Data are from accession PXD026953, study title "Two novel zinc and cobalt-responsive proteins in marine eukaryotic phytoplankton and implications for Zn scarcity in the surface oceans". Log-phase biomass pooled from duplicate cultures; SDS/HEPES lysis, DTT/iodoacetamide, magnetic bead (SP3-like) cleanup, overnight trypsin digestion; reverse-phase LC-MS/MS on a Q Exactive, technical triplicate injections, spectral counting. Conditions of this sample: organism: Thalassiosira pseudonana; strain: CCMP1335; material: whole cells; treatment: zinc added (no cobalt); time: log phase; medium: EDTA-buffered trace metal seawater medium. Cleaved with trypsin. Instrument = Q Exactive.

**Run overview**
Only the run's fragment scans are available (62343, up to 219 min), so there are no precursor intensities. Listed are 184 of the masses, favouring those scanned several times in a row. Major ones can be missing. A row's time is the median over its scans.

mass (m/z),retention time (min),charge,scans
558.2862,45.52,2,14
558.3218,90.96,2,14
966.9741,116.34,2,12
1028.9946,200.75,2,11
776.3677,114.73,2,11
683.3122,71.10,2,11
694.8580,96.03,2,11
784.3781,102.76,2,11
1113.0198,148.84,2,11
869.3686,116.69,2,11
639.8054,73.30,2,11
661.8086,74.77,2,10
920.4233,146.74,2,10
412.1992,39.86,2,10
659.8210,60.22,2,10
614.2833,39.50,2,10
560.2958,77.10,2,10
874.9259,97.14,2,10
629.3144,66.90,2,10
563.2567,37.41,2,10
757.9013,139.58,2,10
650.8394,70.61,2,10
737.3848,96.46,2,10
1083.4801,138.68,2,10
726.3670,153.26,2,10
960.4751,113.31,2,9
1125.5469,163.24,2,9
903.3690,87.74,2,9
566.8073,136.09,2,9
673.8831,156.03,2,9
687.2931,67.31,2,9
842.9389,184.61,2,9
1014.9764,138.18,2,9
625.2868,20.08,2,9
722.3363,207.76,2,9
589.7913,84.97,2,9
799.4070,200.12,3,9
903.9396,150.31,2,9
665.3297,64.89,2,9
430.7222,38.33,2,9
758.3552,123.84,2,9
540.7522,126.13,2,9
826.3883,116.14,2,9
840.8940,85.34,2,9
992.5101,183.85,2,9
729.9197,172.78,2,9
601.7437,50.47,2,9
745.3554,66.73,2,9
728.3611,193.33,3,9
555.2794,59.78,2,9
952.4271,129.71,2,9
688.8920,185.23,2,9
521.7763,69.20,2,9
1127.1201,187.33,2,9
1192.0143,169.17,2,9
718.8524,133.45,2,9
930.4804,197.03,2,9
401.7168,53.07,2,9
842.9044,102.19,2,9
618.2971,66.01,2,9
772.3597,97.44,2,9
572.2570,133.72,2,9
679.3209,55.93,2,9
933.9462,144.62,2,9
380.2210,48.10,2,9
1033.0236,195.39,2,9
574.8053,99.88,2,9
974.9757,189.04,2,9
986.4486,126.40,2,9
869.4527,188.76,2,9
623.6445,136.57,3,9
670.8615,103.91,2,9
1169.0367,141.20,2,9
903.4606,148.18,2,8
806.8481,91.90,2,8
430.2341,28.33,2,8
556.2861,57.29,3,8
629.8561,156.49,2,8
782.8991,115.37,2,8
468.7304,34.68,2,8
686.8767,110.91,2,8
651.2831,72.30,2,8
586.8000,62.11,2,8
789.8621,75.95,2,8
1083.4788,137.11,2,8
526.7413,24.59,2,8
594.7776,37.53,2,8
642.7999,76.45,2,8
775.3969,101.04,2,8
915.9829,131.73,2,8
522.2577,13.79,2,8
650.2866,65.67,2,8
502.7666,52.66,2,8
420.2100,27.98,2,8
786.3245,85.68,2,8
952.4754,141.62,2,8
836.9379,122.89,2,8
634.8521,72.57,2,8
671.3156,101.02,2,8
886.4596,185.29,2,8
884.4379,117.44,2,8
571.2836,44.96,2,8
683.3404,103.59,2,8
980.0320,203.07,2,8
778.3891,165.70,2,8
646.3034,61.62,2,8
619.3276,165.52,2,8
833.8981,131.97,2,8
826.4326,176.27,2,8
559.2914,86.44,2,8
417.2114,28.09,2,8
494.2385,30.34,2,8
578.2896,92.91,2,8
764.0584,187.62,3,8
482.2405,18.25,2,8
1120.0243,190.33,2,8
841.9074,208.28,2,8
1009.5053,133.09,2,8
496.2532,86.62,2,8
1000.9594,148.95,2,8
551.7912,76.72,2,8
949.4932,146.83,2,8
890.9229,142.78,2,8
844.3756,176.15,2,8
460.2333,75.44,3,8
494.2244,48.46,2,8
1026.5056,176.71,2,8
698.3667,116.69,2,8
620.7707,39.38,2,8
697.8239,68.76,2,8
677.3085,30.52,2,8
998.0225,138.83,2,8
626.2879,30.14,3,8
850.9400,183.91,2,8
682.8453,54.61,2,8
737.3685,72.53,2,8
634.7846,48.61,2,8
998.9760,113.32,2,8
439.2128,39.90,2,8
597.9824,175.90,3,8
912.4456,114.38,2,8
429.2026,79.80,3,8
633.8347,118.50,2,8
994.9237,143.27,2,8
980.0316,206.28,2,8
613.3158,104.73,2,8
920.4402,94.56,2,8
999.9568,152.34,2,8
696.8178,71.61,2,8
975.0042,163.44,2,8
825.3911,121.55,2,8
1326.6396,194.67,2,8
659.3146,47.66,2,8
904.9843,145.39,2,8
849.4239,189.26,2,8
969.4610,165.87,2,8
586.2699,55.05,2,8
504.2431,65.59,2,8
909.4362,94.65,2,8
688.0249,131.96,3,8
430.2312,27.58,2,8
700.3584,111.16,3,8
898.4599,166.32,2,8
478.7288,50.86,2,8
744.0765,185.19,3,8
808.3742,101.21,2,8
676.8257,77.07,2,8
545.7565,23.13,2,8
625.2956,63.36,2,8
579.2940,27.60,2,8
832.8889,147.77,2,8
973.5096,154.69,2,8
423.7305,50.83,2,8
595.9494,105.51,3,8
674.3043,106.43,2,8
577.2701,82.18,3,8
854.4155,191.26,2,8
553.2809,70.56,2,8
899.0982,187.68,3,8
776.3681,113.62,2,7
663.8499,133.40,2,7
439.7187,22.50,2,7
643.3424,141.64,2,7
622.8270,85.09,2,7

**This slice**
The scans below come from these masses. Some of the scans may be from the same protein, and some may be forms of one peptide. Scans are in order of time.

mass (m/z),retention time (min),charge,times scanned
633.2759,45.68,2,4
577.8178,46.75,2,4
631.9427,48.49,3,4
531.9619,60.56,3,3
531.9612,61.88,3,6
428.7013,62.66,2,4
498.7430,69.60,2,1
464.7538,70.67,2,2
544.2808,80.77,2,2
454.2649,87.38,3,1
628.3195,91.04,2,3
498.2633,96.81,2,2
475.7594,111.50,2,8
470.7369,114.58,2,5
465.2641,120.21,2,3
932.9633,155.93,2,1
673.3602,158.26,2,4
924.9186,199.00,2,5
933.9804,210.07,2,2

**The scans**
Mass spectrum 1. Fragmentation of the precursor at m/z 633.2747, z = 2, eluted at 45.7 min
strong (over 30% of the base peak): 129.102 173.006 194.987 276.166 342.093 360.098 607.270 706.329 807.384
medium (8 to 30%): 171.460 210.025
Sequences that fit:
  EDDVTVTDDTR, probability 99%
Fragment annotation: 276.166 (y2); 607.270 (y5); 706.329 (y6); 807.384 (y7); 360.098 (b3); 342.093 (b3-H2O)

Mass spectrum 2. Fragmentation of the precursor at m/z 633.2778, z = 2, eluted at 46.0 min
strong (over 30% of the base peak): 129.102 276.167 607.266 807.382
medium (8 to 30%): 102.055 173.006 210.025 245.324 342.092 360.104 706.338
The same precursor as scan 1 and at about the same time. The peaks in common include scan 1's b3, y2, y5, y6 and y7.
Sequences that fit:
  EDDVTVTDDTR, probability 99%
Fragment annotation: 276.167 (y2); 607.266 (y5); 706.338 (y6); 807.382 (y7); 360.104 (b3); 342.092 (b3-H2O); 102.055 (a1)

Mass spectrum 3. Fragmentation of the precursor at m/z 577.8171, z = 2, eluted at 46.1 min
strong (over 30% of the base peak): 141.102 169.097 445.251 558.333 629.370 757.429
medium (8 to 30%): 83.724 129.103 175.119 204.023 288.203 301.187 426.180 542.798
Sequences that fit:
  APTQQAIGAAAR, probability 99%
Fragment annotation: 175.119 (y1); 445.251 (y5); 558.333 (y6); 629.370 (y7); 757.429 (y8); 169.097 (b2); 141.102 (a2)

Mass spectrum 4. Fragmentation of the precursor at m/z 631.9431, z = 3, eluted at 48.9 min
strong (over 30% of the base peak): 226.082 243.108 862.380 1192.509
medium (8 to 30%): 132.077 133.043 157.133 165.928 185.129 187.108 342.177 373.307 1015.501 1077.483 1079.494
Sequences that fit:
  NQVC(+57.02)SIDGGTSTTTC(+57.02)HR, probability 90%
Fragment annotation: 862.380 (y7); 1077.483 (y10); 1192.509 (y11); 243.108 (b2); 342.177 (b3); 226.082 (b2-NH3); 133.043 (Imm-C(cam))

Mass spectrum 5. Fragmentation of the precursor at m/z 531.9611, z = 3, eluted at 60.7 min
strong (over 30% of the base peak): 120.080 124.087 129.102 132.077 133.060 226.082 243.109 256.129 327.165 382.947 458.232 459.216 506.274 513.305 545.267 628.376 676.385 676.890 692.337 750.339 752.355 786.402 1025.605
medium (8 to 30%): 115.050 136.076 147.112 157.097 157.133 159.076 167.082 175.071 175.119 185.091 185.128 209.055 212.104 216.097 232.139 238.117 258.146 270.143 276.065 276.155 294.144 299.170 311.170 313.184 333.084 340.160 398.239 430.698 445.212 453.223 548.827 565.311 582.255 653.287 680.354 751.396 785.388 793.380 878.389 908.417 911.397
Sequences that fit:
  NQPSAAPATKPGVSLR, probability 90%
Fragment annotation: 175.119 (y1); 628.376 (y6); 1025.605 (y10); 513.305 (y10²⁺); 548.827 (y11²⁺); 676.385 (y14²⁺); 243.109 (b2); 340.160 (b3); 226.082 (b2-NH3); 238.117 (int(PSA-H2O)); 256.129 (int(PSA)); 270.143 (int(PAT)); 311.170 (int(AAPA)); 327.165 (int(PSAA)); 398.239 (int(PATK))
Apparently also in the isolation window: GVNTFSPEGR (2+, m/z 532.26): 157.097 (b2); 232.139 (y2); 458.232 (y4); 545.267 (y5); 692.337 (y6); 793.380 (y7)

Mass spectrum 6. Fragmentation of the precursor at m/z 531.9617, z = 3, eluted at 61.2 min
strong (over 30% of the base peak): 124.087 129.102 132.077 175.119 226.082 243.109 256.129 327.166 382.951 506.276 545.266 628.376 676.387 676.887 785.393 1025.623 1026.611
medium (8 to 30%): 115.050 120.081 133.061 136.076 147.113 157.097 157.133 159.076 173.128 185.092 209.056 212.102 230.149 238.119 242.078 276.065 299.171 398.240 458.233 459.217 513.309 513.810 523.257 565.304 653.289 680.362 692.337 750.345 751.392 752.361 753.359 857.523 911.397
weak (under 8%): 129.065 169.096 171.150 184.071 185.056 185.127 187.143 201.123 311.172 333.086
The same precursor as scan 5. Shared peaks include that scan's b2, y1, y6, y10, y10²⁺ and y14²⁺.
Sequences that fit:
  NQPSAAPATKPGVSLR, probability 90%
Fragment annotation: 175.119 (y1); 628.376 (y6); 857.523 (y8); 1025.623 (y10); 513.309 (y10²⁺); 676.387 (y14²⁺); 243.109 (b2); 226.082 (b2-NH3); 238.119 (int(PSA-H2O)); 256.129 (int(PSA)); 311.172 (int(AAPA)); 327.166 (int(PSAA)); 398.240 (int(PATK))

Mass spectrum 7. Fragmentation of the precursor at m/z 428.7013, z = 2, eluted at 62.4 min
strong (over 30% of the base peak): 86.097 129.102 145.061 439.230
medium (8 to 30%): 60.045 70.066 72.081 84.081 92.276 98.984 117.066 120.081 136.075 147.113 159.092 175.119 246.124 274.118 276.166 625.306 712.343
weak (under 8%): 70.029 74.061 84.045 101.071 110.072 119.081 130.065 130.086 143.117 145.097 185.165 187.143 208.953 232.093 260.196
Sequences that fit:
  SGSWYTR, probability 99%
Fragment annotation: 175.119 (y1); 276.166 (y2); 439.230 (y3); 625.306 (y4); 712.343 (y5); 145.061 (b2); 232.093 (b3); 60.045 (a1); 117.066 (a2); 246.124 (int(SW-CO)); 274.118 (int(SW)); 74.061 (Imm-T); 136.075 (Imm-Y); 159.092 (Imm-W)

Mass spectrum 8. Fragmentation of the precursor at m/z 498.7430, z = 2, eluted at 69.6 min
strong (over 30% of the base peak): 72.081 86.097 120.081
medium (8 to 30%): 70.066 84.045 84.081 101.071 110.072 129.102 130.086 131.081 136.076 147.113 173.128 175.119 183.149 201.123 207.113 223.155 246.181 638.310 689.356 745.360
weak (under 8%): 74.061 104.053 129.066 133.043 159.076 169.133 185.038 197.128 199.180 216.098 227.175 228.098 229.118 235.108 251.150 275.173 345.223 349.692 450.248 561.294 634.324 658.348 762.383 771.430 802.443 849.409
Sequences that fit:
  FSQC(+57.02)LDVK, probability 98%
Fragment annotation: 147.113 (y1); 246.181 (y2); 634.324 (y5); 762.383 (y6); 849.409 (y7); 235.108 (b2); 129.102 (y1-H2O); 130.086 (y1-NH3); 745.360 (y6-NH3); 207.113 (a2); 201.123 (int(LD-CO)); 216.098 (int(SQ)); 229.118 (int(LD)); 72.081 (Imm-V); 84.045 (Imm-Q-NH3); 84.081 (Imm-K-NH3); 86.097 (Imm-L/I); 101.071 (Imm-Q); 120.081 (Imm-F); 133.043 (Imm-C(cam))

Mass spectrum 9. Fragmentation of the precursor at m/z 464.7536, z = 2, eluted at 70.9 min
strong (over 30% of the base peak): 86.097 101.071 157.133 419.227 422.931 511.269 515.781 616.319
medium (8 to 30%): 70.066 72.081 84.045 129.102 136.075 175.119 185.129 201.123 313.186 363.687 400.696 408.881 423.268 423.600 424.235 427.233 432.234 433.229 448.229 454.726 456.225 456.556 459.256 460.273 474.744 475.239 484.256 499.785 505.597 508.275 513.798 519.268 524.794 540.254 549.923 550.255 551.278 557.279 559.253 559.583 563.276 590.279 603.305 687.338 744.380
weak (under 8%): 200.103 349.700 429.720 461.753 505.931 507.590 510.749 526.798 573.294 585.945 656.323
Sequences that fit:
  LAQPASWR, probability 99%
Fragment annotation: 175.119 (y1); 448.229 (y3); 519.268 (y4); 616.319 (y5); 744.380 (y6); 185.129 (b2); 313.186 (b3); 363.687 (y6-H2O²⁺); 551.278 (b6-NH3); 157.133 (a2); 70.066 (Imm-P); 84.045 (Imm-Q-NH3); 86.097 (Imm-L/I); 101.071 (Imm-Q)

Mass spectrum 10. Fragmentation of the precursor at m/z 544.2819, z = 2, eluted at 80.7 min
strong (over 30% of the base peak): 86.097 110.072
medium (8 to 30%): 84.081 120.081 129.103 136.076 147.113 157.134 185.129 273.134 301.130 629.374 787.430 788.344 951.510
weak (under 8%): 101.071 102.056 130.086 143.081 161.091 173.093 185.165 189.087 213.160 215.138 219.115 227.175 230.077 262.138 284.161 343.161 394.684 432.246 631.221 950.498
Sequences that fit:
  HYGGLQGLDK, probability 99%
Fragment annotation: 147.113 (y1); 262.138 (y2); 432.246 (y4); 787.430 (y8); 950.498 (y9); 301.130 (b2); 129.103 (y1-H2O); 130.086 (y1-NH3); 273.134 (a2); 84.081 (Imm-K-NH3); 86.097 (Imm-L/I); 101.071 (Imm-Q); 110.072 (Imm-H); 136.076 (Imm-Y)

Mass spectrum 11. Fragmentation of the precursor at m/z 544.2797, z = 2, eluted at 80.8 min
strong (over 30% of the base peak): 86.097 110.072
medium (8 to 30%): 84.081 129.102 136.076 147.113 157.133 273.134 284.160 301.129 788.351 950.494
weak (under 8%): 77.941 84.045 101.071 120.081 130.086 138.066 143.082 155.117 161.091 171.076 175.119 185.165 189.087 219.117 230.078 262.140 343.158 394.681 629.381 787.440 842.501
The same precursor as scan 10 and at about the same time. Shared peaks include that scan's b2, y1, y2, y8 and y9.
Sequences that fit:
  HYGGLQGLDK, probability 90%
Fragment annotation: 147.113 (y1); 262.140 (y2); 787.440 (y8); 950.494 (y9); 301.129 (b2); 129.102 (y1-H2O); 130.086 (y1-NH3); 273.134 (a2); 84.045 (Imm-Q-NH3); 84.081 (Imm-K-NH3); 86.097 (Imm-L/I); 101.071 (Imm-Q); 110.072 (Imm-H); 136.076 (Imm-Y)

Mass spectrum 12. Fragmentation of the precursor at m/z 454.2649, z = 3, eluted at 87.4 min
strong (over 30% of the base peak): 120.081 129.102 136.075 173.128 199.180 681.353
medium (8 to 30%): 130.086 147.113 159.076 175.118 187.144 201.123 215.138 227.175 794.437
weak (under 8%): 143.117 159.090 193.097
Sequences that fit: no peptide assigned

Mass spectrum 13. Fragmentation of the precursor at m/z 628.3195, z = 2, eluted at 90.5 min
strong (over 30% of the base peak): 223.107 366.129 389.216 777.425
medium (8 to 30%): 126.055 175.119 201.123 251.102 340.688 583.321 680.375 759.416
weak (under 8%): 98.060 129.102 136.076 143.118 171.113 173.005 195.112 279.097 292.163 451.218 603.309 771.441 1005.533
Sequences that fit:
  SYDIPPPPVDR, probability 99%
Fragment annotation: 175.119 (y1); 389.216 (y3); 583.321 (y5); 292.163 (y5²⁺); 680.375 (y6); 340.688 (y6²⁺); 777.425 (y7); 1005.533 (y9); 251.102 (b2); 366.129 (b3); 759.416 (y7-H2O); 223.107 (a2); 195.112 (int(PP)); 279.097 (int(YD)); 603.309 (int(PPPPVD)); 136.076 (Imm-Y)

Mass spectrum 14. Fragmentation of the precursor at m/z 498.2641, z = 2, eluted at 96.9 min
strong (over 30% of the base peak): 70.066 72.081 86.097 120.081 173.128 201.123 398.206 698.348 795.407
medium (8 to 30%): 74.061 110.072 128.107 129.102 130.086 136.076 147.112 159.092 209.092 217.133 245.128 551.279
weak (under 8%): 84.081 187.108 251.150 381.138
Sequences that fit:
  VTPFFQEK, probability 98%
Fragment annotation: 147.112 (y1); 551.279 (y4); 698.348 (y5); 795.407 (y6); 398.206 (y6²⁺); 201.123 (b2); 129.102 (y1-H2O); 130.086 (y1-NH3); 173.128 (a2); 217.133 (int(PF-CO)); 245.128 (int(PF)); 70.066 (Imm-P); 72.081 (Imm-V); 74.061 (Imm-T); 84.081 (Imm-K-NH3); 120.081 (Imm-F)

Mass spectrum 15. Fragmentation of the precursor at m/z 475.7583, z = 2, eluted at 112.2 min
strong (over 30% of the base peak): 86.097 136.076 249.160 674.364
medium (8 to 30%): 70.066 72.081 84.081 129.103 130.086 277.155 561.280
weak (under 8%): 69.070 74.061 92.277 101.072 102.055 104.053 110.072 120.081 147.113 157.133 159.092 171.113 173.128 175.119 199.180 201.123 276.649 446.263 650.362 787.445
Sequences that fit: unassigned

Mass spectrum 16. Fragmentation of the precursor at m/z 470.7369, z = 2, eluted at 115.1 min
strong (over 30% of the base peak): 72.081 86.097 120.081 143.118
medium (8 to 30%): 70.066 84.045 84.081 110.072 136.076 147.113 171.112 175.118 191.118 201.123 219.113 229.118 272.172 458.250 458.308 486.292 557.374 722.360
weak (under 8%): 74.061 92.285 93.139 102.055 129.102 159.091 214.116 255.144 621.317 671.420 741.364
Sequences that fit:
  FATYWPR, probability 99%
Fragment annotation: 175.118 (y1); 272.172 (y2); 458.250 (y3); 621.317 (y4); 722.360 (y5); 219.113 (b2); 255.144 (y2-NH3); 191.118 (a2); 70.066 (Imm-P); 74.061 (Imm-T); 120.081 (Imm-F); 136.076 (Imm-Y); 159.091 (Imm-W)

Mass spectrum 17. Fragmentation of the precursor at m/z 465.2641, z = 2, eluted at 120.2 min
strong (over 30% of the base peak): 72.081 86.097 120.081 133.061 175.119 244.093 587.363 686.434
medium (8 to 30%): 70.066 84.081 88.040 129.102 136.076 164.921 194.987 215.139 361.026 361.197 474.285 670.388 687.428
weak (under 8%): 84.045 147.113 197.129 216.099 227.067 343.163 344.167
Sequences that fit:
  DQVLIWR, probability 98%
Fragment annotation: 175.119 (y1); 361.197 (y2); 474.285 (y3); 587.363 (y4); 686.434 (y5); 244.093 (b2); 343.163 (b3); 344.167 (y2-NH3); 227.067 (b2-NH3); 88.040 (a1); 216.099 (a2); 72.081 (Imm-V); 84.045 (Imm-Q-NH3); 86.097 (Imm-L/I)

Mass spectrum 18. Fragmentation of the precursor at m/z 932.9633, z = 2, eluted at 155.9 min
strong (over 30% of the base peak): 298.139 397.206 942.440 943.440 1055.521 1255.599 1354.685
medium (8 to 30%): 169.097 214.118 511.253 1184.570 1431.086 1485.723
Sequences that fit:
  VNPAEVAEINTYFQNR, probability 90%
Fragment annotation: 942.440 (y7); 1055.521 (y8); 1184.570 (y9); 1255.599 (y10); 1354.685 (y11); 214.118 (b2); 511.253 (b5); 169.097 (int(PA)); 298.139 (int(PAE)); 397.206 (int(PAEV))

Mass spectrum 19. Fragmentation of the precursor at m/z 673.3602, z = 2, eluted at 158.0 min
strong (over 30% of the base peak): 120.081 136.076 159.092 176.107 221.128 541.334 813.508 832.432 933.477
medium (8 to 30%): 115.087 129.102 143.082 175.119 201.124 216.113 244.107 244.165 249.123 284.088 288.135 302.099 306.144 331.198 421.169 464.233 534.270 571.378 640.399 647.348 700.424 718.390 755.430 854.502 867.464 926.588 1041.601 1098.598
Sequences that fit:
  FTGWVDVPLSPK, probability 99%
Fragment annotation: 244.165 (y2); 331.198 (y3); 541.334 (y5); 640.399 (y6); 755.430 (y7); 854.502 (y8); 249.123 (b2); 306.144 (b3); 129.102 (y1-H2O); 288.135 (b3-H2O); 221.128 (a2); 120.081 (Imm-F); 159.092 (Imm-W)
Apparently also in the isolation window: EGDLTNALDMIR (2+, m/z 674.33): 175.119 (y1); 302.099 (b3); 534.270 (y4); 718.390 (y6); 832.432 (y7); 933.477 (y8)

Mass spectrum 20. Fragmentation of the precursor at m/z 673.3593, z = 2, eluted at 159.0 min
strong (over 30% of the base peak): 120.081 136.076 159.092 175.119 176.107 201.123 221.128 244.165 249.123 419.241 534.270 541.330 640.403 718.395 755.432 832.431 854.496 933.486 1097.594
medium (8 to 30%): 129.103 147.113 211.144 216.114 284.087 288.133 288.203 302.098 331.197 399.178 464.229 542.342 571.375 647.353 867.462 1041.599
The same precursor as scan 19. Shared peaks include that scan's b2, y2, y3, y5, y6, y7 and y8.
Sequences that fit:
  FTGWVDVPLSPK, probability 99%
Fragment annotation: 147.113 (y1); 244.165 (y2); 331.197 (y3); 541.330 (y5); 640.403 (y6); 755.432 (y7); 854.496 (y8); 1097.594 (y10); 249.123 (b2); 129.103 (y1-H2O); 419.241 (y8-NH3²⁺); 288.133 (b3-H2O); 221.128 (a2); 201.123 (int(LS)); 211.144 (int(PL)); 120.081 (Imm-F); 159.092 (Imm-W)
Apparently also in the isolation window: EGDLTNALDMIR (2+, m/z 674.33): 175.119 (y1); 288.203 (y2); 302.098 (b3); 534.270 (y4); 647.353 (y5); 718.395 (y6); 832.431 (y7); 933.486 (y8)

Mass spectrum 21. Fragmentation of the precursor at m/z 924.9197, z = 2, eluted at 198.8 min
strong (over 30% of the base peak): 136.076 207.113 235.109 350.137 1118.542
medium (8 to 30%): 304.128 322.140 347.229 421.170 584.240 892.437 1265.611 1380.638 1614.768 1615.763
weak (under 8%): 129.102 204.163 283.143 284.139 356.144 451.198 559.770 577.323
Sequences that fit:
  YASFDFPEEWTESLK, probability 99%
Fragment annotation: 347.229 (y3); 577.323 (y5); 892.437 (y7); 1118.542 (y9); 559.770 (y9²⁺); 1265.611 (y10); 1380.638 (y11); 235.109 (b2); 322.140 (b3); 584.240 (b5); 129.102 (y1-H2O); 304.128 (b3-H2O); 451.198 (b4-H2O); 207.113 (a2); 350.137 (int(SFD)); 356.144 (int(PEE)); 136.076 (Imm-Y)

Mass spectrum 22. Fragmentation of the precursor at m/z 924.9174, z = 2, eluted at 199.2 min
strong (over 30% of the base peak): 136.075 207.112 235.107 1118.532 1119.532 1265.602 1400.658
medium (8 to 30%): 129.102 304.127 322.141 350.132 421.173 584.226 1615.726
Same precursor as scan 21 and at about the same time. Recurring here: scan 21's b2, b3, y9 and y10.
Sequences that fit:
  YASFDFPEEWTESLK, probability 90%
Fragment annotation: 1118.532 (y9); 1265.602 (y10); 235.107 (b2); 322.141 (b3); 129.102 (y1-H2O); 304.127 (b3-H2O); 207.112 (a2); 350.132 (int(SFD)); 421.173 (int(ASFD)); 136.075 (Imm-Y); 1119.532 (y9 isotope)

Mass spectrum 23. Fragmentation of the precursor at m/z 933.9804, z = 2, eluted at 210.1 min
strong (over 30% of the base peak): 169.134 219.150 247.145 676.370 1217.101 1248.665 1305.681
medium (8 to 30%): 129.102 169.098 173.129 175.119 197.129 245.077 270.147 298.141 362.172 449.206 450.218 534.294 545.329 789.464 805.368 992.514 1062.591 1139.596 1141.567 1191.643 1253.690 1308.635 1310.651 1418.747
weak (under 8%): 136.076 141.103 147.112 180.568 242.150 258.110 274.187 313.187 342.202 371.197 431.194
Sequences that fit:
  FVDSLGGETATIMGDLLK, probability 99%
Fragment annotation: 147.112 (y1); 545.329 (y5); 676.370 (y6); 789.464 (y7); 1062.591 (y10); 1191.643 (y11); 1248.665 (y12); 1305.681 (y13); 1418.747 (y14); 247.145 (b2); 362.172 (b3); 449.206 (b4); 805.368 (b8); 129.102 (y1-H2O); 431.194 (b4-H2O); 219.150 (a2); 342.202 (int(DLL))

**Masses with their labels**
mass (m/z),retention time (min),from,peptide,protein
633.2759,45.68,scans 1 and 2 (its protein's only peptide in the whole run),EDDVTVTDDTR,Phosphoglycerate kinase (A0A7S3V6S5) (rests on one peptide)
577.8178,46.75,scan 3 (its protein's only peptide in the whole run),APTQQAIGAAAR,Uncharacterized protein (B8LBM1) (rests on one peptide)
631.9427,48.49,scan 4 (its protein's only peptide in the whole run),NQVC(+57.02)SIDGGTSTTTC(+57.02)HR,Uncharacterized protein (B8C0R6) (rests on one peptide)
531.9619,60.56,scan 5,NQPSAAPATKPGVSLR,Ypt1-like rab-type small G protein (B8C362)
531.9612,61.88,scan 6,NQPSAAPATKPGVSLR,Ypt1-like rab-type small G protein (B8C362)
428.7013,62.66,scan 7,SGSWYTR,Uncharacterized protein (B8C680)
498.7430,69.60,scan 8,FSQC(+57.02)LDVK,Uncharacterized protein (B8C680)
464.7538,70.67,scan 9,LAQPASWR,Uncharacterized protein (B8LCU9)
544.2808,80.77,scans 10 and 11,HYGGLQGLDK,PGAM2
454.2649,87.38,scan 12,unassigned,-
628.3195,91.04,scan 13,SYDIPPPPVDR,PGAM2
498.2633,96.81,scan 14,VTPFFQEK,PGAM2
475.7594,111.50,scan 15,unassigned,-
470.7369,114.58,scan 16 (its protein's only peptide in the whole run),FATYWPR,Adenylate kinase active site lid domain-containing protein (A0AAD3CI24) (rests on one peptide)
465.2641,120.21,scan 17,DQVLIWR,PGAM2
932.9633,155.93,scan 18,VNPAEVAEINTYFQNR,Uncharacterized protein (B8LCU9)
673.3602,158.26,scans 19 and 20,FTGWVDVPLSPK,PGAM2
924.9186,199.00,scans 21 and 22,YASFDFPEEWTESLK,PGAM2
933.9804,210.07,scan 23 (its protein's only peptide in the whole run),FVDSLGGETATIMGDLLK,VAT3 (rests on one peptide)

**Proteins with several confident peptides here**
- Scans 7 and 8: 2 peptides of Uncharacterized protein (THAPSDRAFT_23191, B8C680, Thalassiosira pseudonana). These scans cover residues 72-79 and 443-449 of its 512 residues.
- Scans 9 and 18: 2 peptides of Uncharacterized protein (THAPSDRAFT_25182, B8LCU9, Thalassiosira pseudonana). These scans cover residues 2-17 and 86-93 of its 154 residues.
- Scans 10, 11, 13, 14, 17, 19, 20, 21 and 22: 6 peptides of Phosphoglycerate mutase (PGAM2, B8BZ70, Thalassiosira pseudonana). These scans cover residues 56-67, 125-134, 144-150, 152-162, 174-188 and 194-201 of its 290 residues.